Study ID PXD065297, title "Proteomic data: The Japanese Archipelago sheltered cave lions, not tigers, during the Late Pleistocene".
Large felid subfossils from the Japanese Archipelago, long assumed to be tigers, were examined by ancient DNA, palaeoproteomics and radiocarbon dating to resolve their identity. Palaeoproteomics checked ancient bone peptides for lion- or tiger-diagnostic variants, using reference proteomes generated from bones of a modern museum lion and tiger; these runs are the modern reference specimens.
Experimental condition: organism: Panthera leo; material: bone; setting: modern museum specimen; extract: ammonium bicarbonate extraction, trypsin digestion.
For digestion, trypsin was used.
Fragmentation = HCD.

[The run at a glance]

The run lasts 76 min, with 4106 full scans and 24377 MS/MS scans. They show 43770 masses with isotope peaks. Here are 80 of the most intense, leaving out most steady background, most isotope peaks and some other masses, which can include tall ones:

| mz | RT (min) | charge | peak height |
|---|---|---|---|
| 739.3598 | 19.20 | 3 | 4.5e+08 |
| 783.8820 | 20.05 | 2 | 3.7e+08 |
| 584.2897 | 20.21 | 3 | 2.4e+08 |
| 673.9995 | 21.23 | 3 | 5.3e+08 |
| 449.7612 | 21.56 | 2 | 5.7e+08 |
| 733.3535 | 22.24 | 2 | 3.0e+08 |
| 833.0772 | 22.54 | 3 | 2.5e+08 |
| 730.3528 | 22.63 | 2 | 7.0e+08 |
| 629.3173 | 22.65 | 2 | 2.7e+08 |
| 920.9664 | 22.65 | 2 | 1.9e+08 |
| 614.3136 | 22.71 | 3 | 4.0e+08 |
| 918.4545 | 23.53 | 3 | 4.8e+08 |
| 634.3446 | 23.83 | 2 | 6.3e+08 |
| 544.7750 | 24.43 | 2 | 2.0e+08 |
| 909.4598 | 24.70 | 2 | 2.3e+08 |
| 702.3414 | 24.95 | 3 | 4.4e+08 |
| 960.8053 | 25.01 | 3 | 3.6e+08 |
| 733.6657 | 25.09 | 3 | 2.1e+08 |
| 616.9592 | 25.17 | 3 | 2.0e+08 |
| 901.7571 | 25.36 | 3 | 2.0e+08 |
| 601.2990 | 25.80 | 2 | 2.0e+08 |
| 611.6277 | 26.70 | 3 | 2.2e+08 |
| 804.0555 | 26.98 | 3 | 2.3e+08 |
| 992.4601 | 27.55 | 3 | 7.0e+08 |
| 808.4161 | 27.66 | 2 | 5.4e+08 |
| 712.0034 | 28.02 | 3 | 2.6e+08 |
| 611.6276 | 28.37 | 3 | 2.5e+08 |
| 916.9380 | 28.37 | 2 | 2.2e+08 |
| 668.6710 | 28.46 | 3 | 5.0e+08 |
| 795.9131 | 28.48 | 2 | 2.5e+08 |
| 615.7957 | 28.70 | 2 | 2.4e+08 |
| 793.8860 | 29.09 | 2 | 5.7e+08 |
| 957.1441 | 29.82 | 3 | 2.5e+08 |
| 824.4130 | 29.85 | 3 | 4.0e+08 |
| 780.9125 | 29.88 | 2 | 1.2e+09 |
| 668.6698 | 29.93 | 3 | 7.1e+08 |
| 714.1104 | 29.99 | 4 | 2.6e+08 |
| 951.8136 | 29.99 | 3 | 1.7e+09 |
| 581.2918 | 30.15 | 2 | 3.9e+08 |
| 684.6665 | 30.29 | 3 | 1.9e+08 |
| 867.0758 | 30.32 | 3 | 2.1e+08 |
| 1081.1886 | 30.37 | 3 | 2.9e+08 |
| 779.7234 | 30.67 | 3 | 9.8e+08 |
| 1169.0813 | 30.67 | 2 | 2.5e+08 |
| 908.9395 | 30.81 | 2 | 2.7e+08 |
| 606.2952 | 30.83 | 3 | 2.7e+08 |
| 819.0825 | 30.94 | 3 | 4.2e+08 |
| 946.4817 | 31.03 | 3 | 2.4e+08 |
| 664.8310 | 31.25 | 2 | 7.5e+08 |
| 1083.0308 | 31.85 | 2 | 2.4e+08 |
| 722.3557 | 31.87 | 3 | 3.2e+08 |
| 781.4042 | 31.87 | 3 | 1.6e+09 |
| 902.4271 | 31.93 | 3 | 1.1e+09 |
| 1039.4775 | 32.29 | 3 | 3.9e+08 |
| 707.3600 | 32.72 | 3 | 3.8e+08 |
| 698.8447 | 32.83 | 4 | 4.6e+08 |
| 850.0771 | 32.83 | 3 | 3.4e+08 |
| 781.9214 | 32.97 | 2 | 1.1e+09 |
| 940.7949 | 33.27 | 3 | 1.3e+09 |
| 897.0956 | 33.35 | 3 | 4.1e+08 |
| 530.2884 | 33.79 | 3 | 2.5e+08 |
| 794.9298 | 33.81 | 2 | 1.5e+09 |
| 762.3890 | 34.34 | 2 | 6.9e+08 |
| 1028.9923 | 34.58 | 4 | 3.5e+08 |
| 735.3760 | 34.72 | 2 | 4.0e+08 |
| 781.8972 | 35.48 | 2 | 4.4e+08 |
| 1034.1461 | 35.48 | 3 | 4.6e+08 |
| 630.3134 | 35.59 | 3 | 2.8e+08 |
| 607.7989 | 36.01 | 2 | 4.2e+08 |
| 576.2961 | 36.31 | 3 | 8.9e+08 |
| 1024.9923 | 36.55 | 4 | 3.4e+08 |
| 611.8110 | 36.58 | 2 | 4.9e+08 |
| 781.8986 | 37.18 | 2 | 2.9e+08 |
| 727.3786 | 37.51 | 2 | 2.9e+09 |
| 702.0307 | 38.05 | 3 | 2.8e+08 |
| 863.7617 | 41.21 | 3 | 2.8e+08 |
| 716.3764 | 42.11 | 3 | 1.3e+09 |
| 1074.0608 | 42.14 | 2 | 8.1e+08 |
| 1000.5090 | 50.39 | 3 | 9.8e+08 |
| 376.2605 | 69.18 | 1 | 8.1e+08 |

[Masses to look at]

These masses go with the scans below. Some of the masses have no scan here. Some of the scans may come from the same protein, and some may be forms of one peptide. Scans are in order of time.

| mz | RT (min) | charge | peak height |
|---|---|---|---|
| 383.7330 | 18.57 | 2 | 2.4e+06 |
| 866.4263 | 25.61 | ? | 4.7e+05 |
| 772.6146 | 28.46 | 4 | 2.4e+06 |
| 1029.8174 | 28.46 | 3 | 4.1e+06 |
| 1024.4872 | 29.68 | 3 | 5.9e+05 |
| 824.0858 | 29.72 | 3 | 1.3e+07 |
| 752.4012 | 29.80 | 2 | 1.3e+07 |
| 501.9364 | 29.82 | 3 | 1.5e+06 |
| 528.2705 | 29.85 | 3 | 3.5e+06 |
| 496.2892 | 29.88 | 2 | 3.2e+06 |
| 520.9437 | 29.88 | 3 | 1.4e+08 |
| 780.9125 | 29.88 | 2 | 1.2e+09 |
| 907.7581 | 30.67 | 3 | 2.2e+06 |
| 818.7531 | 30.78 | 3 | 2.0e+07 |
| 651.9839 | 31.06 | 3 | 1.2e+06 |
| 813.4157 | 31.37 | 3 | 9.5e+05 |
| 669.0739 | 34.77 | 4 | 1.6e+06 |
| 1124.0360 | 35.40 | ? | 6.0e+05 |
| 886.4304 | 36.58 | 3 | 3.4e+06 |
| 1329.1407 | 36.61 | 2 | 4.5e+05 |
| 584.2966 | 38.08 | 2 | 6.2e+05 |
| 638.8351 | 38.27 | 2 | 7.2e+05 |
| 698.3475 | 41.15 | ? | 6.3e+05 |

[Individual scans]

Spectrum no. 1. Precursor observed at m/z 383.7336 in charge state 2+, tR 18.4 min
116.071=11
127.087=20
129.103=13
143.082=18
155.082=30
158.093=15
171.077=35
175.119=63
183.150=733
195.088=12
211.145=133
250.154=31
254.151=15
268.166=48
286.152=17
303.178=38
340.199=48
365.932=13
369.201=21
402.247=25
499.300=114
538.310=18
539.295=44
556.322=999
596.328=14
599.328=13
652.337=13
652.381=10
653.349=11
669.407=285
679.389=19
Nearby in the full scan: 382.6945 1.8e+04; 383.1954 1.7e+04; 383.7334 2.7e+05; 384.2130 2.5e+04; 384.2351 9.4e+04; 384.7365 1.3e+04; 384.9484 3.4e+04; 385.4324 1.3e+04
Ranked matches: {"PIGPVGAR": "99%"}
From: Collagen type I alpha 1 chain (COL1A1, A0A8C8Y4U8, Panthera leo)
Fragment assignments:
175.119 → y1 +R
303.178 → y3 +GA
402.247 → y4 +V
499.300 → y5 +P
250.154 → y5^2+
556.322 → y6 +G
669.407 → y7 +I
211.145 → b2 +PI
268.166 → b3 +G
158.093 → y1-NH3
286.152 → y3-NH3
539.295 → y6-NH3
652.381 → y7-NH3
183.150 → a2
127.087 → int. GP-CO
155.082 → int. GP
254.151 → int. GPV

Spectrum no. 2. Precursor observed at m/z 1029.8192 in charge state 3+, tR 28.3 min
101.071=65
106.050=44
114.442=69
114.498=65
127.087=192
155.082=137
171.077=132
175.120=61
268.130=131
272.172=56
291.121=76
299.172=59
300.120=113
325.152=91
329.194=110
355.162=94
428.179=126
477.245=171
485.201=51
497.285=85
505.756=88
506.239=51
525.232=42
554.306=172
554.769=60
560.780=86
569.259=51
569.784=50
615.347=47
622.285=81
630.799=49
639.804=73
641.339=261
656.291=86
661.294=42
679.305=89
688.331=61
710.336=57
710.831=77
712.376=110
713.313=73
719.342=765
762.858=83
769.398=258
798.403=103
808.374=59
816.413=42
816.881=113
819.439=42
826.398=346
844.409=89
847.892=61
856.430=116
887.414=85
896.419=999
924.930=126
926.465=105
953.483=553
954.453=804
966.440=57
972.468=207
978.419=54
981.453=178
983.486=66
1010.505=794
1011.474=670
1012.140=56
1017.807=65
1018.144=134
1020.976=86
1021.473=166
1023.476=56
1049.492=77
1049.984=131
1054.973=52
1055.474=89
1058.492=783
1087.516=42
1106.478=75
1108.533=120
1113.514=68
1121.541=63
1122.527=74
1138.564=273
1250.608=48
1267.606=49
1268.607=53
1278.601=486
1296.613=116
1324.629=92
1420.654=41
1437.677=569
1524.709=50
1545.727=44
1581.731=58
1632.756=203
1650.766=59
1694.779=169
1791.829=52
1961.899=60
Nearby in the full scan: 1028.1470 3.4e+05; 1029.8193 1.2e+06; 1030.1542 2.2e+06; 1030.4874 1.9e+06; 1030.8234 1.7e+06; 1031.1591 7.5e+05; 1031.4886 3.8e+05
Ranked matches: {"GH[+15.9949]RGFSGLQGP[+15.9949]P[+15.9949]GPP[+15.9949]GSP[+15.9949]GEQGPSGASGPAGPR": "75%", "something else": "25%"}
From: Collagen type I alpha 1 chain (COL1A1, A0A8C8Y4U8, Panthera leo), if the peptide is right
Fragment assignments:
175.120 → y1 +R
272.172 → y2 +P
329.194 → y3 +G
497.285 → y5 +PA
554.306 → y6 +G
641.339 → y7 +S
712.376 → y8 +A
769.398 → y9 +G
856.430 → y10 +S
953.483 → y11 +P
477.245 → y11^2+
1010.505 → y12 +G
505.756 → y12^2+
1138.564 → y13 +Q
569.784 → y13^2+
1267.606 → y14 +E
1324.629 → y15 +G
1437.677 → y16 +P[+15.9949]
719.342 → y16^2+
1524.709 → y17 +S
762.858 → y17^2+
1581.731 → y18 +G
1694.779 → y19 +P[+15.9949]
847.892 → y19^2+
1791.829 → y20 +P
896.419 → y20^2+
924.930 → y21^2+ +G
1961.899 → y22 +P[+15.9949]
981.453 → y22^2+
1296.613 → b13
1650.766 → b17
1121.541 → y13-NH3
560.780 → y13-H2O^2+
1420.654 → y16-NH3
710.336 → y16-H2O^2+
710.831 → y16-NH3^2+
887.414 → y20-H2O^2+
1108.533 → b11-H2O
554.769 → b11-H2O^2+
1278.601 → b13-H2O
639.804 → b13-H2O^2+
688.331 → b14-H2O^2+
1545.727 → b16-H2O
1632.756 → b17-H2O
816.881 → b17-H2O^2+
966.440 → b20-H2O^2+
127.087 → int. GP-CO
155.082 → int. GP
171.077 → int. GP[+15.9949]
268.130 → int. P[+15.9949]GP
299.172 → int. GLQ
300.120 → int. P[+15.9949]GE
325.152 → int. GPP[+15.9949]G
355.162 → int. PP[+15.9949]GS
428.179 → int. P[+15.9949]GEQ
485.201 → int. P[+15.9949]GEQG
525.232 → int. P[+15.9949]GPP[+15.9949]GS
101.071 → Q immonium
1268.607 → y14 isotope

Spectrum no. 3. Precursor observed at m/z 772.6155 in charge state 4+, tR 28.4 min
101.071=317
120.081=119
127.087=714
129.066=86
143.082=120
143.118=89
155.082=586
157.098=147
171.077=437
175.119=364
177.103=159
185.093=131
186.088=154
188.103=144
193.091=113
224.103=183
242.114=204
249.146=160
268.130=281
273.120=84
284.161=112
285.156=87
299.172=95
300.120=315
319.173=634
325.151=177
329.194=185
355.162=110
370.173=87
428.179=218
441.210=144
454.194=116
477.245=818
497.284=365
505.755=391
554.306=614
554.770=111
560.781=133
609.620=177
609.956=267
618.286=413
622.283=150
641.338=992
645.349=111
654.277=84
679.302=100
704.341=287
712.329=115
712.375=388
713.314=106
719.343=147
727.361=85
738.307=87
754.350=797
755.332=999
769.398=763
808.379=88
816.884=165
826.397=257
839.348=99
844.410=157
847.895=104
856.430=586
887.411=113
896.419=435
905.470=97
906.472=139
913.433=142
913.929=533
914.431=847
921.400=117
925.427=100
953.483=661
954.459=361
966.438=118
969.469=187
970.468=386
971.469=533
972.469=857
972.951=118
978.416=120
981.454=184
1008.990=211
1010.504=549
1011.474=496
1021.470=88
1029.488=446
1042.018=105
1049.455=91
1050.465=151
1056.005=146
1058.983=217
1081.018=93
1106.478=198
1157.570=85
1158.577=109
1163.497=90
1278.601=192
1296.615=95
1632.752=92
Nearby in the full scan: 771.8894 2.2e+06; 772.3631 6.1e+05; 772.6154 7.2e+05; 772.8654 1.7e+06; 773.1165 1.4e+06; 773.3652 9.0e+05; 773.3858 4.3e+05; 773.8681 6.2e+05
Ranked matches: {"GH[+15.9949]RGFSGLQGP[+15.9949]P[+15.9949]GPP[+15.9949]GSP[+15.9949]GEQGPSGASGPAGPR": "35%", "something else": "65%"}
From: Collagen type I alpha 1 chain (COL1A1, A0A8C8Y4U8, Panthera leo), if the peptide is right
Fragment assignments:
175.119 → y1 +R
329.194 → y3 +GP
497.284 → y5 +PA
249.146 → y5^2+
554.306 → y6 +G
641.338 → y7 +S
712.375 → y8 +A
769.398 → y9 +G
856.430 → y10 +S
953.483 → y11 +P
477.245 → y11^2+
1010.504 → y12 +G
505.755 → y12^2+
719.343 → y16^2+
847.895 → y19^2+ +P[+15.9949]GS
896.419 → y20^2+ +P
981.454 → y22^2+ +P[+15.9949]G
1296.615 → b13
712.329 → b22^3+
560.781 → y13-H2O^2+
754.350 → y17-NH3^2+
887.411 → y20-H2O^2+
554.770 → b11-H2O^2+
1278.601 → b13-H2O
1632.752 → b17-H2O
816.884 → b17-H2O^2+
966.438 → b20-H2O^2+
1058.983 → b22-H2O^2+
224.103 → int. GPS-H2O
242.114 → int. GPS
268.130 → int. P[+15.9949]GP
273.120 → int. GASG
299.172 → int. GLQ
300.120 → int. P[+15.9949]GE
325.151 → int. GPP[+15.9949]G
355.162 → int. PP[+15.9949]GS
370.173 → int. QGPS
428.179 → int. P[+15.9949]GEQ
101.071 → Q immonium
120.081 → F immonium

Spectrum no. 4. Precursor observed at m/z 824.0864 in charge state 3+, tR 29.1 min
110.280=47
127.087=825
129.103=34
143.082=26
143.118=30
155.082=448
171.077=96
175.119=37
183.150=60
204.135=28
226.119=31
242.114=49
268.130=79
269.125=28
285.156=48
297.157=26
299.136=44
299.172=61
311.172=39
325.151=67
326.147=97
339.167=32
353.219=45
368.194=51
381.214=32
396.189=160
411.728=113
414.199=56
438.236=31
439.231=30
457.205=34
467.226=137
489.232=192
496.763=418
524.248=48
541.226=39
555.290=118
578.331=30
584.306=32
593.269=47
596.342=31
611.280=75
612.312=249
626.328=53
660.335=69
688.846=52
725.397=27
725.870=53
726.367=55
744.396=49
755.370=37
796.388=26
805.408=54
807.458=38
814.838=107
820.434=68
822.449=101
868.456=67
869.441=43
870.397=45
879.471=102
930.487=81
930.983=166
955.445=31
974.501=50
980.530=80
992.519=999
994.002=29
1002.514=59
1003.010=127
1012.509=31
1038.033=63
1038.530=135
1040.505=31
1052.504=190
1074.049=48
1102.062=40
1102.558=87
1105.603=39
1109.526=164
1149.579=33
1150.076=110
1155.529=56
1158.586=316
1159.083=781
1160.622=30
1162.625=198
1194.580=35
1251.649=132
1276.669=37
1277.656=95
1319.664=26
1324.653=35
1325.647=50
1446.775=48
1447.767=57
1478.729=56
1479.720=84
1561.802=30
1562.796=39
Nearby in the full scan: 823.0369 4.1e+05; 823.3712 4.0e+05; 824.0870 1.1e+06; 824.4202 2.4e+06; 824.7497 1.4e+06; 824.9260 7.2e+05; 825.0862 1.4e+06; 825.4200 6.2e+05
Ranked matches: {"GPP[+15.9949]GAAGSP[+15.9949]GKDGLNGLP[+15.9949]GPIGP[+15.9949]P[+15.9949]GPR": "35%", "GPP[+15.9949]GAAGSP[+15.9949]GKDGLNGLP[+15.9949]GPIGPP[+15.9949]GP[+15.9949]R": "35%", "something else": "30%"}
Too few site-determining ions to place the modification firmly.
From: Collagen type I alpha 1 chain (COL1A1, A0A8C8Y4U8, Panthera leo), if the peptide is right
Fragment assignments for the leading candidate:
175.119 → y1 +R
555.290 → y5
612.312 → y6 +G
725.397 → y7 +I
822.449 → y8 +P
411.728 → y8^2+
879.471 → y9 +G
992.519 → y10 +P[+15.9949]
496.763 → y10^2+
1105.603 → y11 +L
1162.625 → y12 +G
1276.669 → y13 +N
1446.775 → y15 +GL
1561.802 → y16 +D
930.487 → y19^2+ +P[+15.9949]GK
1002.514 → y21^2+ +GS
1038.033 → y22^2+ +A
1102.062 → y24^2+ +GA
1158.586 → y25^2+ +P[+15.9949]
155.082 → b2 +GP
268.130 → b3 +P[+15.9949]
325.151 → b4 +G
396.189 → b5 +A
467.226 → b6 +A
524.248 → b7 +G
611.280 → b8 +S
1194.580 → b14
1478.729 → b17 +NGL
796.388 → b18^2+ +P[+15.9949]
994.002 → y21-NH3^2+
1149.579 → y25-H2O^2+
1150.076 → y25-NH3^2+
593.269 → b8-H2O
127.087 → a2
297.157 → a4
368.194 → a5
439.231 → a6
143.082 → int. AA
171.077 → int. P[+15.9949]G
242.114 → int. P[+15.9949]GA
285.156 → int. GLN
299.172 → int. P[+15.9949]GK
339.167 → int. PP[+15.9949]GA
381.214 → int. LP[+15.9949]GP
414.199 → int. P[+15.9949]GKD
438.236 → int. P[+15.9949]GPIG
457.205 → int. P[+15.9949]GAAGS
584.306 → int. P[+15.9949]GKDGL
930.983 → y19^2+ isotope
1003.010 → y21^2+ isotope
1038.530 → y22^2+ isotope
1102.558 → y24^2+ isotope
1159.083 → y25^2+ isotope
1447.767 → y15 isotope
1479.720 → b17 isotope
1562.796 → y16 isotope

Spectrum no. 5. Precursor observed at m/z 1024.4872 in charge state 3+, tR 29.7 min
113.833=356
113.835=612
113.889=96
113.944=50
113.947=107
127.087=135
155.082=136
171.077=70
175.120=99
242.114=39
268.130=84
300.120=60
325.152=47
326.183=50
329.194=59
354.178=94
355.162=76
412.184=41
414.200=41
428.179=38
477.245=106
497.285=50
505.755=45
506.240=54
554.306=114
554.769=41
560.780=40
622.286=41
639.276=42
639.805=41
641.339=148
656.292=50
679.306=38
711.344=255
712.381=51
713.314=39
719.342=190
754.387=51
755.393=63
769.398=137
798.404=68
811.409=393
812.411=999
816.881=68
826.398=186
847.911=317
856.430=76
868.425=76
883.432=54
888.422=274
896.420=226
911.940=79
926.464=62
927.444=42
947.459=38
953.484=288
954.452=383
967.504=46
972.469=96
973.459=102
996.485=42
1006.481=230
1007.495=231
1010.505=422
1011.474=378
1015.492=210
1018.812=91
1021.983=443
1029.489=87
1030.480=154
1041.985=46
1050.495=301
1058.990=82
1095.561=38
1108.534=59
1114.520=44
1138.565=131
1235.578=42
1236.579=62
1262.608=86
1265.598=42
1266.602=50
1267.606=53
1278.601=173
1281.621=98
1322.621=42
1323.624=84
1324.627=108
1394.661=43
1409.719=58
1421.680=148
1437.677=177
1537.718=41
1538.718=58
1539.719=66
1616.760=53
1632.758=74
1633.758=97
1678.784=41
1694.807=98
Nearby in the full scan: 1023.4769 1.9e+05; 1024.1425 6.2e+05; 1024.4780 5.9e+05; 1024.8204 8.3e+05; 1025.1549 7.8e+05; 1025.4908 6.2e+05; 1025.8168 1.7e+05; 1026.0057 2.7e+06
Ranked matches: {"GHRGFSGLQGP[+15.9949]P[+15.9949]GPP[+15.9949]GSP[+15.9949]GEQGPSGASGPAGPR": "40%", "GHRGFSGLQGP[+15.9949]P[+15.9949]GP[+15.9949]P[+15.9949]GSPGEQGPSGASGPAGPR": "15%", "GHRGFSGLQGP[+15.9949]P[+15.9949]GP[+15.9949]PGSP[+15.9949]GEQGPSGASGPAGPR": "10%", "something else": "35%"}
Too few site-determining ions to place the modification firmly.
From: Collagen type I alpha 1 chain (COL1A1, A0A8C8Y4U8, Panthera leo), if the peptide is right
Fragment assignments for the leading candidate:
175.120 → y1 +R
329.194 → y3 +GP
497.285 → y5 +PA
554.306 → y6 +G
641.339 → y7 +S
712.381 → y8 +A
769.398 → y9 +G
856.430 → y10 +S
953.484 → y11 +P
477.245 → y11^2+
1010.505 → y12 +G
505.755 → y12^2+
1138.565 → y13 +Q
1267.606 → y14 +E
1324.627 → y15 +G
1437.677 → y16 +P[+15.9949]
719.342 → y16^2+
896.420 → y20^2+
812.411 → b8
560.780 → y13-H2O^2+
1323.624 → y29-H2O^2+
1262.608 → b13-H2O
1616.760 → b17-H2O
1018.812 → precursor-NH3^3+
242.114 → int. GPS
268.130 → int. P[+15.9949]GP
300.120 → int. P[+15.9949]GE
325.152 → int. GPP[+15.9949]G
355.162 → int. PP[+15.9949]GS
412.184 → int. QGP[+15.9949]P[+15.9949]
428.179 → int. P[+15.9949]GEQ

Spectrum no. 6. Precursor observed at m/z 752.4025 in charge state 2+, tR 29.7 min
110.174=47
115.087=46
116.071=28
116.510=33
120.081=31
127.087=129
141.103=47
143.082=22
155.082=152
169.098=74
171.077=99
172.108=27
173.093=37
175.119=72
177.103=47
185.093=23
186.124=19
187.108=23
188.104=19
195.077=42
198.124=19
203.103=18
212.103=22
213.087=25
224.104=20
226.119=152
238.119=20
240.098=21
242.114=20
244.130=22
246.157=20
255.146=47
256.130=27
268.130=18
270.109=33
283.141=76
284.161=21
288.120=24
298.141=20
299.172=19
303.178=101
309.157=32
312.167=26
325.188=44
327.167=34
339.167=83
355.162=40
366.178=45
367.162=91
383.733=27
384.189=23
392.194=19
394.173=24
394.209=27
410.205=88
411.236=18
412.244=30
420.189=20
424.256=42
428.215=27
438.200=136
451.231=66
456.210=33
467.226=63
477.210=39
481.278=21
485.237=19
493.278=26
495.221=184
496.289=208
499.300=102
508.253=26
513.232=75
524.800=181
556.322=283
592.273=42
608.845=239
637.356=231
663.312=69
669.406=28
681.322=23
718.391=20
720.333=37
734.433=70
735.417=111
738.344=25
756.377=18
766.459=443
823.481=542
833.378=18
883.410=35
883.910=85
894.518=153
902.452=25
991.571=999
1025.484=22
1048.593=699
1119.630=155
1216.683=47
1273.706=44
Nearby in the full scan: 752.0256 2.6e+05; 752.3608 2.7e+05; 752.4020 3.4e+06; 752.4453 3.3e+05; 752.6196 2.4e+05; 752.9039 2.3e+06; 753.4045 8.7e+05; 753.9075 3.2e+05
Against scan 1, this peptide measures about 737.34 Da heavier. The peaks in common include that scan's y1, y3, y5, y6 and y7.
Ranked matches: {"ETGPAGPAGPIGPVGAR": "99%"}
From: Collagen type I alpha 1 chain (COL1A1, A0A8C8Y4U8, Panthera leo)
Fragment assignments:
175.119 → y1 +R
246.157 → y2 +A
303.178 → y3 +G
499.300 → y5 +PV
556.322 → y6 +G
669.406 → y7 +I
766.459 → y8 +P
383.733 → y8^2+
823.481 → y9 +G
412.244 → y9^2+
894.518 → y10 +A
991.571 → y11 +P
496.289 → y11^2+
1048.593 → y12 +G
524.800 → y12^2+
1119.630 → y13 +A
1216.683 → y14 +P
608.845 → y14^2+
1273.706 → y15 +G
637.356 → y15^2+
288.120 → b3 +ETG
456.210 → b5 +PA
513.232 → b6 +G
681.322 → b8 +PA
738.344 → b9 +G
213.087 → b2-H2O
270.109 → b3-H2O
367.162 → b4-H2O
438.200 → b5-H2O
495.221 → b6-H2O
592.273 → b7-H2O
663.312 → b8-H2O
720.333 → b9-H2O
203.103 → a2
428.215 → a5
485.237 → a6
127.087 → int. GP-CO
141.103 → int. PA-CO
155.082 → int. GP
169.098 → int. PA
226.119 → int. GPA
238.119 → int. TGP-H2O
256.130 → int. TGP
283.141 → int. GPAG
325.188 → int. GPIG
327.167 → int. TGPA
394.209 → int. PAGPA
451.231 → int. PAGPAG
493.278 → int. PAGPIG

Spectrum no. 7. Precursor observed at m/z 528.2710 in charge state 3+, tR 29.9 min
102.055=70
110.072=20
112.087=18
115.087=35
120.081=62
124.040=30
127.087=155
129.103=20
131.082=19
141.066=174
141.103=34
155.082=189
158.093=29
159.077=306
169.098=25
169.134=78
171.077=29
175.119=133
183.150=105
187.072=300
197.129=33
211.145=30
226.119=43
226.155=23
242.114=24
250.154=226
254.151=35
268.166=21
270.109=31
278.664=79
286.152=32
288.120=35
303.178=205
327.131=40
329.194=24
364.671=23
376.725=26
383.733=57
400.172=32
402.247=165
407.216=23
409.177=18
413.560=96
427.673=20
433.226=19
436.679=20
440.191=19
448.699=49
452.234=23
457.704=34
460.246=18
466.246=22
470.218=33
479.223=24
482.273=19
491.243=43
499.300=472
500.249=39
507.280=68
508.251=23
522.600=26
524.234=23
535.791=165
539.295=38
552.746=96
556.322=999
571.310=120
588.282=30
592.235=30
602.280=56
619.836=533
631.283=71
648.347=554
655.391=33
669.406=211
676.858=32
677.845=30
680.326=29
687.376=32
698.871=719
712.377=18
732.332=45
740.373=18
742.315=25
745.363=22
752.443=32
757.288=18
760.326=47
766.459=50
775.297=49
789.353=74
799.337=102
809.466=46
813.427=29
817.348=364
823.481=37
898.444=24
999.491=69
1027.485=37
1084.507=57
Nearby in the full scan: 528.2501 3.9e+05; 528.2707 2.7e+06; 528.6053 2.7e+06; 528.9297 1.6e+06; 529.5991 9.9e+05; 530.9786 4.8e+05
Ranked matches: none found

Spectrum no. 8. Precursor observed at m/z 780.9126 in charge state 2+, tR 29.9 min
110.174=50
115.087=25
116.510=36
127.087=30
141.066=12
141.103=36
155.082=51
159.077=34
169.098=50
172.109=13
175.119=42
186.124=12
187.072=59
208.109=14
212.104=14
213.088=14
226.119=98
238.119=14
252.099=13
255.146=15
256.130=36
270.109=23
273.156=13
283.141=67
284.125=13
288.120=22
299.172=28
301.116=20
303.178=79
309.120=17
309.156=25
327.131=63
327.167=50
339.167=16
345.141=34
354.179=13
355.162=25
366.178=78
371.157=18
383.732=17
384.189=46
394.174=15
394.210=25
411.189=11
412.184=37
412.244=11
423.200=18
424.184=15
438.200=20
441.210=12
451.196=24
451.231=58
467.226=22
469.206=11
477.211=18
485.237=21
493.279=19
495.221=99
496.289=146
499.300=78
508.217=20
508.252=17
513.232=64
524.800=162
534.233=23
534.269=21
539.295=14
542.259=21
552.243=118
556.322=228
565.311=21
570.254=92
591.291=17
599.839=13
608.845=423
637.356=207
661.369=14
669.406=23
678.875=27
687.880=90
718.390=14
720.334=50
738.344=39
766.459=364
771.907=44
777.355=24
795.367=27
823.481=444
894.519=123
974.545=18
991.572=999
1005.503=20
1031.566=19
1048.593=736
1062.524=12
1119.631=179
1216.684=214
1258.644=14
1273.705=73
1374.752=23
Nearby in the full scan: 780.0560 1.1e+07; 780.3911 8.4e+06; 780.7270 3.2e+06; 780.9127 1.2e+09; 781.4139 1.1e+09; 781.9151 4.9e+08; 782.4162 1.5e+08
Relative to scan 6, the neutral mass is about 57.02 Da heavier. Recurring here: that scan's y11^2+, y12, y12^2+, y13, y14, y14^2+, y15 and y15^2+. Moved by the same mass: that scan's b3 to 345.141 (b4 here), b5 to 513.232 (b6 here), b6 to 570.254 (b7 here), b8 to 738.344 (b9 here), b9 to 795.367 (b10 here).
Ranked matches: {"GETGPAGPAGPIGPVGAR": "99%"}
From: Collagen type I alpha 1 chain (COL1A1, A0A8C8Y4U8, Panthera leo)
Fragment assignments:
175.119 → y1 +R
303.178 → y3 +GA
499.300 → y5 +PV
556.322 → y6 +G
669.406 → y7 +I
766.459 → y8 +P
823.481 → y9 +G
412.244 → y9^2+
894.519 → y10 +A
991.572 → y11 +P
496.289 → y11^2+
1048.593 → y12 +G
524.800 → y12^2+
1119.631 → y13 +A
1216.684 → y14 +P
608.845 → y14^2+
1273.705 → y15 +G
637.356 → y15^2+
1374.752 → y16 +T
687.880 → y16^2+
187.072 → b2 +GE
288.120 → b3 +T
345.141 → b4 +G
513.232 → b6 +PA
570.254 → b7 +G
738.344 → b9 +PA
795.367 → b10 +G
1005.503 → b12 +PI
1062.524 → b13 +G
1258.644 → b15 +PV
539.295 → y6-NH3
974.545 → y11-NH3
1031.566 → y12-NH3
678.875 → y16-H2O^2+
270.109 → b3-H2O
327.131 → b4-H2O
424.184 → b5-H2O
495.221 → b6-H2O
552.243 → b7-H2O
720.334 → b9-H2O
777.355 → b10-H2O
159.077 → a2
485.237 → a6
542.259 → a7
771.907 → precursor-H2O^2+
127.087 → int. GP-CO
141.103 → int. PA-CO
155.082 → int. GP
169.098 → int. PA
226.119 → int. GPA
238.119 → int. TGP-H2O
256.130 → int. TGP
283.141 → int. GPAG
327.167 → int. TGPA
394.210 → int. PAGPA
451.231 → int. PAGPAG
493.279 → int. PAGPIG

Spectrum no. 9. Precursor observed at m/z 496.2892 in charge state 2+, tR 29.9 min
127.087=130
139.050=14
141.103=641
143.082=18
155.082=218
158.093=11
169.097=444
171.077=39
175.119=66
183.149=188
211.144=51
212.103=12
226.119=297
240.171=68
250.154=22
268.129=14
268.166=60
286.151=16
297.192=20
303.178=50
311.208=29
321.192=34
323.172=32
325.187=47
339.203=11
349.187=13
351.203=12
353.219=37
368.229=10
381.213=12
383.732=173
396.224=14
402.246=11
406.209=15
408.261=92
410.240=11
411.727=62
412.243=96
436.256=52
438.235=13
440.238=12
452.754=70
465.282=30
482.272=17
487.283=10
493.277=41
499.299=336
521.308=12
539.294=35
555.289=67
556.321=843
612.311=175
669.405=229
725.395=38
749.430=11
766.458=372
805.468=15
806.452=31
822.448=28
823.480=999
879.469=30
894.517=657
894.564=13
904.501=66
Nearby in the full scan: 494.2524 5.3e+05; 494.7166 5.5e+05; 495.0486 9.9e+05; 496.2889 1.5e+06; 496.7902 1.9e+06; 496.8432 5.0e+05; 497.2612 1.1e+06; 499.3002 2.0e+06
Compared with scan 1, this peptide measures about 225.11 Da heavier. The peaks in common include that scan's y1, y3, y4, y5, y5^2+, y6 and y7. Shifted by that mass: scan 1's b2 to 436.256 (b5 here), b3 to 493.277 (b6 here).
Ranked matches: {"PAGPIGPVGAR": "99%"}
From: Collagen type I alpha 1 chain (COL1A1, A0A8C8Y4U8, Panthera leo)
Fragment assignments:
175.119 → y1 +R
303.178 → y3 +GA
402.246 → y4 +V
499.299 → y5 +P
250.154 → y5^2+
556.321 → y6 +G
669.405 → y7 +I
766.458 → y8 +P
383.732 → y8^2+
823.480 → y9 +G
412.243 → y9^2+
894.517 → y10 +A
169.097 → b2 +PA
226.119 → b3 +G
323.172 → b4 +P
436.256 → b5 +I
493.277 → b6 +G
158.093 → y1-NH3
286.151 → y3-NH3
482.272 → y5-NH3
539.294 → y6-NH3
749.430 → y8-NH3
806.452 → y9-NH3
141.103 → a2
408.261 → a5
465.282 → a6
487.283 → precursor-H2O^2+
127.087 → int. GP-CO
155.082 → int. GP
183.149 → int. PI-CO
211.144 → int. PI
268.166 → int. GPI
325.187 → int. GPIG
339.203 → int. AGPI
521.308 → int. PIGPVG

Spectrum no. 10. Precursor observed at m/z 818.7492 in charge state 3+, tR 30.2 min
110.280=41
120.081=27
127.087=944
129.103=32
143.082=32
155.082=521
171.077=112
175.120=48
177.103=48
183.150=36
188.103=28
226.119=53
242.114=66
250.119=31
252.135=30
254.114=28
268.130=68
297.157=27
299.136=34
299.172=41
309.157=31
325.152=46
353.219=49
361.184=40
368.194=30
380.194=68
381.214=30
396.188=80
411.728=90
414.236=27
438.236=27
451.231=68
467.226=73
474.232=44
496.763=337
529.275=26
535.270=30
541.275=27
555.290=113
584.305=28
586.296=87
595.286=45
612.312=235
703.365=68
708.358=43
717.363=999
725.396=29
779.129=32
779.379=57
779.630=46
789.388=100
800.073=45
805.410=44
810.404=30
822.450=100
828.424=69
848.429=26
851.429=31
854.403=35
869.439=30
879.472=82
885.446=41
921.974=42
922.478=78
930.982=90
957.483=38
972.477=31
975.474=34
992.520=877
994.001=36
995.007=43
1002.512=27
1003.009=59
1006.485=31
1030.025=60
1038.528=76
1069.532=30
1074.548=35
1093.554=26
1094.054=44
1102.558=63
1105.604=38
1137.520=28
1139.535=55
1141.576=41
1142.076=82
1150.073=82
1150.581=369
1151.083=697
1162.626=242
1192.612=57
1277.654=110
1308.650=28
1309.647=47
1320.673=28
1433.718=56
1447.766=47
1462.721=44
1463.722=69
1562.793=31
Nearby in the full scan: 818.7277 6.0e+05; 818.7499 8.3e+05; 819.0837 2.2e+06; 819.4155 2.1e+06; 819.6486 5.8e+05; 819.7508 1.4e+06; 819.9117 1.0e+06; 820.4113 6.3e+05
Ranked matches: {"GPP[+15.9949]GAAGSPGKDGLNGLP[+15.9949]GPIGP[+15.9949]P[+15.9949]GPR": "35%", "GPP[+15.9949]GAAGSPGKDGLNGLP[+15.9949]GPIGPP[+15.9949]GP[+15.9949]R": "35%", "something else": "30%"}
Too few site-determining ions to place the modification firmly.
From: Collagen type I alpha 1 chain (COL1A1, A0A8C8Y4U8, Panthera leo), if the peptide is right
Fragment assignments for the leading candidate:
175.120 → y1 +R
555.290 → y5
612.312 → y6 +G
725.396 → y7 +I
822.450 → y8 +P
411.728 → y8^2+
879.472 → y9 +G
992.520 → y10 +P[+15.9949]
496.763 → y10^2+
1105.604 → y11 +L
1162.626 → y12 +G
1150.581 → y25^2+
155.082 → b2 +GP
268.130 → b3 +P[+15.9949]
325.152 → b4 +G
396.188 → b5 +A
467.226 → b6 +A
1462.721 → b17
921.974 → b21^2+
595.286 → y6-NH3
1141.576 → y25-H2O^2+
1142.076 → y25-NH3^2+
250.119 → b3-H2O
127.087 → a2
297.157 → a4
368.194 → a5
143.082 → int. AA
171.077 → int. P[+15.9949]G
242.114 → int. P[+15.9949]GA
299.136 → int. GSPG
381.214 → int. LP[+15.9949]GP
414.236 → int. KDGL
438.236 → int. P[+15.9949]GPIG
922.478 → b21^2+ isotope
1151.083 → y25^2+ isotope
1463.722 → b17 isotope

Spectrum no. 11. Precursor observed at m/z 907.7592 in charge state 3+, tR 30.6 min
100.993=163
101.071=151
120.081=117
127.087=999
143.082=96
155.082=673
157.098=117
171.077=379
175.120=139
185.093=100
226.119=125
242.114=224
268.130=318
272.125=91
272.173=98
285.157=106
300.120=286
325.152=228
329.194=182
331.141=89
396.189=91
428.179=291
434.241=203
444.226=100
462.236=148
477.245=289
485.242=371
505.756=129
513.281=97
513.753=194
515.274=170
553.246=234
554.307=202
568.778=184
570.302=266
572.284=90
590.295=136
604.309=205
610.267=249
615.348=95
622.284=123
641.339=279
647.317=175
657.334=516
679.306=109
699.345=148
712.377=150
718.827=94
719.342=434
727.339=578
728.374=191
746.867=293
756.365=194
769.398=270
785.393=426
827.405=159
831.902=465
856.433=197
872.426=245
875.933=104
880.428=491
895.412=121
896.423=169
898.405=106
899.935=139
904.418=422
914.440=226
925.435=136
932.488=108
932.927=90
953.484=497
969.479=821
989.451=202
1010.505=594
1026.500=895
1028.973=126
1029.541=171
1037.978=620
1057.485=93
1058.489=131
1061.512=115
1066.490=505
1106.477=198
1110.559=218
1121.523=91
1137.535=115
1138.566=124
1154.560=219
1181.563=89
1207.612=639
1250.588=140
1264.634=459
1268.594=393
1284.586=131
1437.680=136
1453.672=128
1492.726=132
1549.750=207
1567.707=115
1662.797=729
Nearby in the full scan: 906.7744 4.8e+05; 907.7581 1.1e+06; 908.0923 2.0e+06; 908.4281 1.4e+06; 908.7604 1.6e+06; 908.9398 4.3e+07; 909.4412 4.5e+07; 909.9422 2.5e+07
Ranked matches: {"GFSGLQGPP[+15.9949]GPP[+15.9949]GSP[+15.9949]GEQGPSGASGP[+15.9949]AGPR": "70%", "something else": "30%"}
From: Collagen type I alpha 1 chain (COL1A1, A0A8C8Y4U8, Panthera leo), if the peptide is right
Fragment assignments:
175.120 → y1 +R
272.173 → y2 +P
329.194 → y3 +G
513.281 → y5 +P[+15.9949]A
570.302 → y6 +G
657.334 → y7 +S
728.374 → y8 +A
785.393 → y9 +G
872.426 → y10 +S
969.479 → y11 +P
485.242 → y11^2+
1026.500 → y12 +G
513.753 → y12^2+
1154.560 → y13 +Q
1453.672 → y16 +P[+15.9949]GE
727.339 → y16^2+
904.418 → y20^2+
932.927 → y21^2+ +G
989.451 → y22^2+ +P[+15.9949]
1037.978 → y23^2+ +P
1066.490 → y24^2+ +G
462.236 → b5
590.295 → b6 +Q
647.317 → b7 +G
914.440 → b10 +PP[+15.9949]G
1181.563 → b13 +PP[+15.9949]G
1268.594 → b14 +S
1567.707 → b17 +P[+15.9949]GE
1137.535 → y13-NH3
568.778 → y13-H2O^2+
718.827 → y16-NH3^2+
895.412 → y20-H2O^2+
1028.973 → y23-H2O^2+
1057.485 → y24-H2O^2+
1121.523 → y25-H2O^2+
331.141 → b4-H2O
444.226 → b5-H2O
572.284 → b6-H2O
896.423 → b10-H2O
1250.588 → b14-H2O
434.241 → a5
127.087 → int. GP-CO
143.082 → int. P[+15.9949]G-CO
155.082 → int. GP
157.098 → int. PS-CO
171.077 → int. P[+15.9949]G
185.093 → int. PS
226.119 → int. AGP
242.114 → int. GPS
268.130 → int. GPP[+15.9949]
300.120 → int. P[+15.9949]GE
325.152 → int. GPP[+15.9949]G
396.189 → int. QGPP[+15.9949]
428.179 → int. P[+15.9949]GEQ
101.071 → Q immonium
120.081 → F immonium

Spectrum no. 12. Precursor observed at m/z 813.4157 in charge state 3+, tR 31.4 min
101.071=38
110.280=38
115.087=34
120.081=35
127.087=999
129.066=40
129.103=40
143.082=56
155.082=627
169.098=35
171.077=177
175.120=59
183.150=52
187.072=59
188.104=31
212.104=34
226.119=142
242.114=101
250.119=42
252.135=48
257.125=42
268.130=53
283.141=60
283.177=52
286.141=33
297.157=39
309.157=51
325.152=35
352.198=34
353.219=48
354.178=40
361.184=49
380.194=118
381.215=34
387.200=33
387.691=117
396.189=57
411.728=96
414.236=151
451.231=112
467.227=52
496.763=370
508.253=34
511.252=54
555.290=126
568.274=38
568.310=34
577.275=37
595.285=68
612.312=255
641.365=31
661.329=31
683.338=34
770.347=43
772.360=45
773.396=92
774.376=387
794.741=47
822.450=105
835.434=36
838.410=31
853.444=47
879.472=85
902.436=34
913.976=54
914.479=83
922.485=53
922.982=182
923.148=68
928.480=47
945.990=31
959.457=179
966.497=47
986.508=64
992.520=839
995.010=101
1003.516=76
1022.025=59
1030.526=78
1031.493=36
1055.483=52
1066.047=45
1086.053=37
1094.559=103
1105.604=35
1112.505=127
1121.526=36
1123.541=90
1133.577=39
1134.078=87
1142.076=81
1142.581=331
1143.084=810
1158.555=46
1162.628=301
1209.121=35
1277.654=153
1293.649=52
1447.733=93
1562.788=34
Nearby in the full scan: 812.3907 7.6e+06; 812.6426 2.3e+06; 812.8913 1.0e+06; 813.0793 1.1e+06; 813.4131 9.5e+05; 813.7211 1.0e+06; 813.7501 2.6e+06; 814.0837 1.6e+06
Ranked matches: {"GPPGAAGSPGKDGLNGLP[+15.9949]GPIGPP[+15.9949]GP[+15.9949]R": "20%", "GPPGAAGSPGKDGLNGLP[+15.9949]GPIGP[+15.9949]P[+15.9949]GPR": "20%", "something else": "60%"}
Too few site-determining ions to place the modification firmly.
From: Collagen type I alpha 1 chain (COL1A1, A0A8C8Y4U8, Panthera leo), if the peptide is right
Fragment assignments for the leading candidate:
175.120 → y1 +R
555.290 → y5
612.312 → y6 +G
822.450 → y8 +PI
411.728 → y8^2+
879.472 → y9 +G
992.520 → y10 +P[+15.9949]
496.763 → y10^2+
1105.604 → y11 +L
1162.628 → y12 +G
922.485 → y19^2+
155.082 → b2 +GP
252.135 → b3 +P
309.157 → b4 +G
380.194 → b5 +A
451.231 → b6 +A
508.253 → b7 +G
595.285 → b8 +S
913.976 → b21^2+
1133.577 → y25-H2O^2+
1134.078 → y25-NH3^2+
577.275 → b8-H2O
1031.493 → b13-H2O
127.087 → a2
352.198 → a5
101.071 → int. GA-CO
115.087 → int. AA-CO
129.066 → int. GA
143.082 → int. AA
171.077 → int. P[+15.9949]G
226.119 → int. PGA
242.114 → int. GSP
257.125 → int. GAAG
268.130 → int. P[+15.9949]GP
283.177 → int. PGK
286.141 → int. DGL
297.157 → int. PGAA
325.152 → int. GPP[+15.9949]G
354.178 → int. PGAAG
381.215 → int. LP[+15.9949]GP
414.236 → int. KDGL
568.310 → int. PGKDGL
914.479 → b21^2+ isotope

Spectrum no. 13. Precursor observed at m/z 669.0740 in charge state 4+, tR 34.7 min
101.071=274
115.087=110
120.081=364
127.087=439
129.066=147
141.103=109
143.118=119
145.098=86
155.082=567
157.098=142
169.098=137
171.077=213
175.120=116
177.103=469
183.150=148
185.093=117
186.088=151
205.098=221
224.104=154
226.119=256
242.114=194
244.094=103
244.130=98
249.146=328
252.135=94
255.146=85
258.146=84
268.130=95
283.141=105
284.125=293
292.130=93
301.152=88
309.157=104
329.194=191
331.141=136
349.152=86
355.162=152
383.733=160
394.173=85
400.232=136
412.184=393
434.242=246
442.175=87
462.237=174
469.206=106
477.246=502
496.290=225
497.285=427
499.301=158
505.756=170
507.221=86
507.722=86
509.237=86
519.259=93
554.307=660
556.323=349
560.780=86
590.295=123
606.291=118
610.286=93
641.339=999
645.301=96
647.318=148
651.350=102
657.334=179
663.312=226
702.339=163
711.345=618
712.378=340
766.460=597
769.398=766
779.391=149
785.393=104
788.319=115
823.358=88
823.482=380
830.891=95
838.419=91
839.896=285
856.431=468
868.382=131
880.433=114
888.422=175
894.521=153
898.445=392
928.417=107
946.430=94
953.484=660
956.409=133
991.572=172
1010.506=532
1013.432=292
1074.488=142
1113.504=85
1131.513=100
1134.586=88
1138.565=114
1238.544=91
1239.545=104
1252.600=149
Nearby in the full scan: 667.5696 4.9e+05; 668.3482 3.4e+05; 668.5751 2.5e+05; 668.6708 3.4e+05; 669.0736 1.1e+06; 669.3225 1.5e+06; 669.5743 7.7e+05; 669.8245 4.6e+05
Ranked matches: {"GFSGLQGPPGPP[+15.9949]GSPGEQGPSGASGPAGPR": "70%", "something else": "30%"}
From: Collagen type I alpha 1 chain (COL1A1, A0A8C8Y4U8, Panthera leo), if the peptide is right
Fragment assignments:
175.120 → y1 +R
329.194 → y3 +GP
400.232 → y4 +A
497.285 → y5 +P
249.146 → y5^2+
554.307 → y6 +G
641.339 → y7 +S
712.378 → y8 +A
769.398 → y9 +G
856.431 → y10 +S
953.484 → y11 +P
477.246 → y11^2+
1010.506 → y12 +G
505.756 → y12^2+
1138.565 → y13 +Q
711.345 → y16^2+ +PGE
839.896 → y19^2+ +P[+15.9949]GS
888.422 → y20^2+ +P
205.098 → b2 +GF
292.130 → b3 +S
349.152 → b4 +G
462.237 → b5 +L
590.295 → b6 +Q
647.318 → b7 +G
898.445 → b10 +PPG
1252.600 → b14
255.146 → y2-NH3
838.419 → y10-H2O
560.780 → y13-H2O^2+
702.339 → y16-H2O^2+
830.891 → y19-H2O^2+
331.141 → b4-H2O
880.433 → b10-H2O
177.103 → a2
434.242 → a5
127.087 → int. GP-CO
129.066 → int. GA
141.103 → int. PA-CO
155.082 → int. GP
157.098 → int. SP-CO
169.098 → int. PA
171.077 → int. P[+15.9949]G
185.093 → int. SP
186.088 → int. QG
224.104 → int. GSP-H2O
226.119 → int. GPA
242.114 → int. GSP
252.135 → int. GPP
258.146 → int. SGL
268.130 → int. GPP[+15.9949]
283.141 → int. QGP
284.125 → int. PGE
309.157 → int. GPPG
355.162 → int. PP[+15.9949]GS
412.184 → int. PGEQ
469.206 → int. PGEQG
509.237 → int. PGPP[+15.9949]GS
519.259 → int. PPGPP[+15.9949]G
101.071 → Q immonium
120.081 → F immonium

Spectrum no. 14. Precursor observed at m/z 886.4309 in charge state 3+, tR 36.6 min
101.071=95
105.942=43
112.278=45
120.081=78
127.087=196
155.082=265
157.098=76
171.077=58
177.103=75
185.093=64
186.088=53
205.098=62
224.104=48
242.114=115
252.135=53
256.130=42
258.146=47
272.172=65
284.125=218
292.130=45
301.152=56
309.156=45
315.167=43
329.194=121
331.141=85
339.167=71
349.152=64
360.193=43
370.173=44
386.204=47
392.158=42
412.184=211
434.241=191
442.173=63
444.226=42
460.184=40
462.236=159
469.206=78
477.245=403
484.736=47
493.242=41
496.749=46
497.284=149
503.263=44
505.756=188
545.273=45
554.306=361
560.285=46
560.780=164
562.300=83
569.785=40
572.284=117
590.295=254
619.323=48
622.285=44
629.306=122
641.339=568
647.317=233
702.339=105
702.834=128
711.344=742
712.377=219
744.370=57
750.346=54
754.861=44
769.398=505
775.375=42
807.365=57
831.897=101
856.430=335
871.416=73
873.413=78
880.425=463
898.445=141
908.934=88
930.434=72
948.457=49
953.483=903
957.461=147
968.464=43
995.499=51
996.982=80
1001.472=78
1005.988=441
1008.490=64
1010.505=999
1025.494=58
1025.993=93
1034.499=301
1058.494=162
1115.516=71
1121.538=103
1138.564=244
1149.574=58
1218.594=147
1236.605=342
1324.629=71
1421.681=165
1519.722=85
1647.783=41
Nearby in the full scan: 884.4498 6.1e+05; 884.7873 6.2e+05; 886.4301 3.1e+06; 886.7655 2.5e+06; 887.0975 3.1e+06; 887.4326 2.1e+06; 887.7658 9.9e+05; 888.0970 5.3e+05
Ranked matches: {"GFSGLQGPPGPPGSPGEQGPSGASGPAGPR": "99%"}
From: Collagen type I alpha 1 chain (COL1A1, A0A8C8Y4U8, Panthera leo)
Fragment assignments:
272.172 → y2 +PR
329.194 → y3 +G
497.284 → y5 +PA
554.306 → y6 +G
641.339 → y7 +S
712.377 → y8 +A
769.398 → y9 +G
856.430 → y10 +S
953.483 → y11 +P
477.245 → y11^2+
1010.505 → y12 +G
505.756 → y12^2+
1138.564 → y13 +Q
569.785 → y13^2+
1324.629 → y15 +GE
1421.681 → y16 +P
711.344 → y16^2+
754.861 → y17^2+ +S
831.897 → y19^2+ +PG
880.425 → y20^2+ +P
908.934 → y21^2+ +G
957.461 → y22^2+ +P
1005.988 → y23^2+ +P
1034.499 → y24^2+ +G
205.098 → b2 +GF
292.130 → b3 +S
349.152 → b4 +G
462.236 → b5 +L
590.295 → b6 +Q
647.317 → b7 +G
744.370 → b8 +P
898.445 → b10 +PG
995.499 → b11 +P
1149.574 → b13 +PG
1236.605 → b14 +S
1519.722 → b17 +PGE
1647.783 → b18 +Q
496.749 → y12-H2O^2+
1121.538 → y13-NH3
560.780 → y13-H2O^2+
702.339 → y16-H2O^2+
702.834 → y16-NH3^2+
871.416 → y20-H2O^2+
948.457 → y22-H2O^2+
996.982 → y23-H2O^2+
1025.494 → y24-H2O^2+
1025.993 → y24-NH3^2+
331.141 → b4-H2O
444.226 → b5-H2O
572.284 → b6-H2O
629.306 → b7-H2O
1218.594 → b14-H2O
177.103 → a2
434.241 → a5
562.300 → a6
619.323 → a7
127.087 → int. GP-CO
155.082 → int. GP
157.098 → int. SP-CO
185.093 → int. SP
186.088 → int. QG
224.104 → int. PGS-H2O
242.114 → int. PGS
252.135 → int. GPP
258.146 → int. SGL
284.125 → int. PGE
309.156 → int. GPPG
339.167 → int. PPGS
370.173 → int. QGPS
386.204 → int. SGLQ
412.184 → int. PGEQ
469.206 → int. PGEQG
493.242 → int. PGPPGS
503.263 → int. PPGPPG
101.071 → Q immonium
120.081 → F immonium

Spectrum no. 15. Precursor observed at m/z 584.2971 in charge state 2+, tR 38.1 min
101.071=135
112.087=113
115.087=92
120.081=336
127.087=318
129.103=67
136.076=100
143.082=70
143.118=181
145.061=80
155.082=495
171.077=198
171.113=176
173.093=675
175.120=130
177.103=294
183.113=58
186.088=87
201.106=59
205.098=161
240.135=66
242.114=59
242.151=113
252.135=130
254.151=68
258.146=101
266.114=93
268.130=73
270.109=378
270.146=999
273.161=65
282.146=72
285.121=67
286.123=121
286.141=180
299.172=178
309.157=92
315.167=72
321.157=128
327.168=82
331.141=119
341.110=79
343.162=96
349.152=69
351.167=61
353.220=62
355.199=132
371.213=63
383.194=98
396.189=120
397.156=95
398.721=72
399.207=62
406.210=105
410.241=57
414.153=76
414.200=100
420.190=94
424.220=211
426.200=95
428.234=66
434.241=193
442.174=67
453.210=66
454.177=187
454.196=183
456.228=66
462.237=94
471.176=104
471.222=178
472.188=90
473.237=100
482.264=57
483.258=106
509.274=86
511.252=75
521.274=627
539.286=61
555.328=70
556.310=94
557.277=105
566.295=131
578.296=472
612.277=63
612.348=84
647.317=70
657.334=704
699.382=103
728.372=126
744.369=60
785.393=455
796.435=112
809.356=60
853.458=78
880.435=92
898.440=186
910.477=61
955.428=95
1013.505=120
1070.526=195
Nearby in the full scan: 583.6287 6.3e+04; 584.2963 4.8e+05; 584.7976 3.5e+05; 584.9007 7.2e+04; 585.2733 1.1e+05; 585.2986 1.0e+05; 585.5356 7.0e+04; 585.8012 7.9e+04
Compared with scan 14, this peptide measures about 1489.69 Da lighter. Recurring here: that scan's b2, b4, b5, b7, b8 and b10.
Ranked matches: {"GFSGLQGPPGPPG": "99%"}
From: Collagen type I alpha 1 chain (COL1A1, A0A8C8Y4U8, Panthera leo)
Fragment assignments:
173.093 → y2 +PG
270.146 → y3 +P
327.168 → y4 +G
424.220 → y5 +P
521.274 → y6 +P
578.296 → y7 +G
205.098 → b2 +GF
349.152 → b4 +SG
462.237 → b5 +L
647.317 → b7 +QG
744.369 → b8 +P
898.440 → b10 +PG
155.082 → y2-H2O
252.135 → y3-H2O
309.157 → y4-H2O
331.141 → b4-H2O
880.435 → b10-H2O
177.103 → a2
321.157 → a4
434.241 → a5
240.135 → int. SGL-H2O
258.146 → int. SGL
299.172 → int. GLQ
101.071 → Q immonium
120.081 → F immonium

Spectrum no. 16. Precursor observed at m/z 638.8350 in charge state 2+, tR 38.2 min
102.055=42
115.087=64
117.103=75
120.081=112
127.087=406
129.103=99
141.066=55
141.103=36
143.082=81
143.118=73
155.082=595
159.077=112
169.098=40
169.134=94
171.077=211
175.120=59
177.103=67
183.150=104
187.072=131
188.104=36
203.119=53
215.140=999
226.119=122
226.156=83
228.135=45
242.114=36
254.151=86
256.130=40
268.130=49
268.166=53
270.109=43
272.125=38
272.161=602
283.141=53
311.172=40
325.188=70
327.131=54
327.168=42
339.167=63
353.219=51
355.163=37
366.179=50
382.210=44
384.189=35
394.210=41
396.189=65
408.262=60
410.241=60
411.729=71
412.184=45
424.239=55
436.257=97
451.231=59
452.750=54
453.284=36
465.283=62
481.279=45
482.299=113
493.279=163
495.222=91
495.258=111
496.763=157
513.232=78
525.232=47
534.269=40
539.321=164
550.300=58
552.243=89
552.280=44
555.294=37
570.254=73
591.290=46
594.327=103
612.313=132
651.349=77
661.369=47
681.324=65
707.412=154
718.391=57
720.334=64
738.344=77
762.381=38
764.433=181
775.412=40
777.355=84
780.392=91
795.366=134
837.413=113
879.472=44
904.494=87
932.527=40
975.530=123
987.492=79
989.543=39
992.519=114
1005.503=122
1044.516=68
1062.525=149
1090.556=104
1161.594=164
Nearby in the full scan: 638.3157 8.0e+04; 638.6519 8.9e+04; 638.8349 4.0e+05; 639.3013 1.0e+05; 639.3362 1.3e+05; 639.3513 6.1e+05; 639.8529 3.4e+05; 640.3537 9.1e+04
Against scan 8, the neutral mass is about 284.16 Da lighter. Shared peaks include scan 8's b2, b6, b7, b9, b10, b12 and b13. Shifted by that mass: scan 8's y5 to 215.140 (y2 here), y6 to 272.161 (y3 here), y8 to 482.299 (y5 here), y9 to 539.321 (y6 here), y11 to 707.412 (y8 here).
Ranked matches: {"GETGPAGPAGPIGPV": "99%"}
From: Collagen type I alpha 1 chain (COL1A1, A0A8C8Y4U8, Panthera leo)
Fragment assignments:
215.140 → y2 +PV
272.161 → y3 +G
482.299 → y5 +PI
539.321 → y6 +G
707.412 → y8 +PA
764.433 → y9 +G
932.527 → y11 +PA
989.543 → y12 +G
187.072 → b2 +GE
513.232 → b6
570.254 → b7 +G
738.344 → b9 +PA
795.366 → b10 +G
1005.503 → b12 +PI
1062.525 → b13 +G
254.151 → y3-H2O
270.109 → b3-H2O
327.131 → b4-H2O
495.222 → b6-H2O
552.243 → b7-H2O
720.334 → b9-H2O
777.355 → b10-H2O
987.492 → b12-H2O
1044.516 → b13-H2O
159.077 → a2
226.119 → int. GPA
256.130 → int. TGP
268.166 → int. GPI
283.141 → int. GPAG
325.188 → int. GPIG
327.168 → int. TGPA
394.210 → int. PAGPA
436.257 → int. PAGPI
451.231 → int. PAGPAG
493.279 → int. PAGPIG
102.055 → E immonium

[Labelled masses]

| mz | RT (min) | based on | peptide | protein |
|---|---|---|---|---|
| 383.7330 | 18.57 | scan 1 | PIGPVGAR | COL1A1 |
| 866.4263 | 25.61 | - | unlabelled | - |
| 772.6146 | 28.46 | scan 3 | GH[+15.9949]RGFSGLQGP[+15.9949]P[+15.9949]GPP[+15.9949]GSP[+15.9949]GEQGPSGASGPAGPR (only a guess) | COL1A1, if the peptide is right |
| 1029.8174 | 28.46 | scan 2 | GH[+15.9949]RGFSGLQGP[+15.9949]P[+15.9949]GPP[+15.9949]GSP[+15.9949]GEQGPSGASGPAGPR (uncertain) | COL1A1, if the peptide is right |
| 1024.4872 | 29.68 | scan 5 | GHRGFSGLQGP[+15.9949]P[+15.9949]GPP[+15.9949]GSP[+15.9949]GEQGPSGASGPAGPR (only a guess) | COL1A1, if the peptide is right |
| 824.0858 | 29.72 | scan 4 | GPP[+15.9949]GAAGSP[+15.9949]GKDGLNGLP[+15.9949]GPIGP[+15.9949]P[+15.9949]GPR (only a guess) | COL1A1, if the peptide is right |
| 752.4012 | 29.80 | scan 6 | ETGPAGPAGPIGPVGAR | COL1A1 |
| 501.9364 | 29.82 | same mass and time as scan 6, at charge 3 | ETGPAGPAGPIGPVGAR | COL1A1 |
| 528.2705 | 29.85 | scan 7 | unlabelled | - |
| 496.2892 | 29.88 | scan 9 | PAGPIGPVGAR | COL1A1 |
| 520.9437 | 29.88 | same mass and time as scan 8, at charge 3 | GETGPAGPAGPIGPVGAR | COL1A1 |
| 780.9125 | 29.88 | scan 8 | GETGPAGPAGPIGPVGAR | COL1A1 |
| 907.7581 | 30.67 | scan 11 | GFSGLQGPP[+15.9949]GPP[+15.9949]GSP[+15.9949]GEQGPSGASGP[+15.9949]AGPR (uncertain) | COL1A1, if the peptide is right |
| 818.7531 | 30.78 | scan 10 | GPP[+15.9949]GAAGSPGKDGLNGLP[+15.9949]GPIGP[+15.9949]P[+15.9949]GPR (only a guess) | COL1A1, if the peptide is right |
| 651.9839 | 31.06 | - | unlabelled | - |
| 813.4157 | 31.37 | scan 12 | GPPGAAGSPGKDGLNGLP[+15.9949]GPIGPP[+15.9949]GP[+15.9949]R (only a guess) | COL1A1, if the peptide is right |
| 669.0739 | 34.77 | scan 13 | GFSGLQGPPGPP[+15.9949]GSPGEQGPSGASGPAGPR (uncertain) | COL1A1, if the peptide is right |
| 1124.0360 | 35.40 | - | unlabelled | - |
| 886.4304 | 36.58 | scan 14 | GFSGLQGPPGPPGSPGEQGPSGASGPAGPR | COL1A1 |
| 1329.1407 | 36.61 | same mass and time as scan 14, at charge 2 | GFSGLQGPPGPPGSPGEQGPSGASGPAGPR | COL1A1 |
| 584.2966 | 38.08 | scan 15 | GFSGLQGPPGPPG | COL1A1 |
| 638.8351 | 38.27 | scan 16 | GETGPAGPAGPIGPV | COL1A1 |
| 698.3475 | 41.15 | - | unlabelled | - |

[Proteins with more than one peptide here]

- Scans 1, 6, 8, 9, 14, 15 and 16: 7 peptides of Collagen type I alpha 1 chain (COL1A1, A0A8C8Y4U8, Panthera leo). These scans cover residues 1064-1081 and 1109-1138 of its 1461 residues. Scans 2, 3, 4, 5, 10, 11, 12 and 13 may belong here too.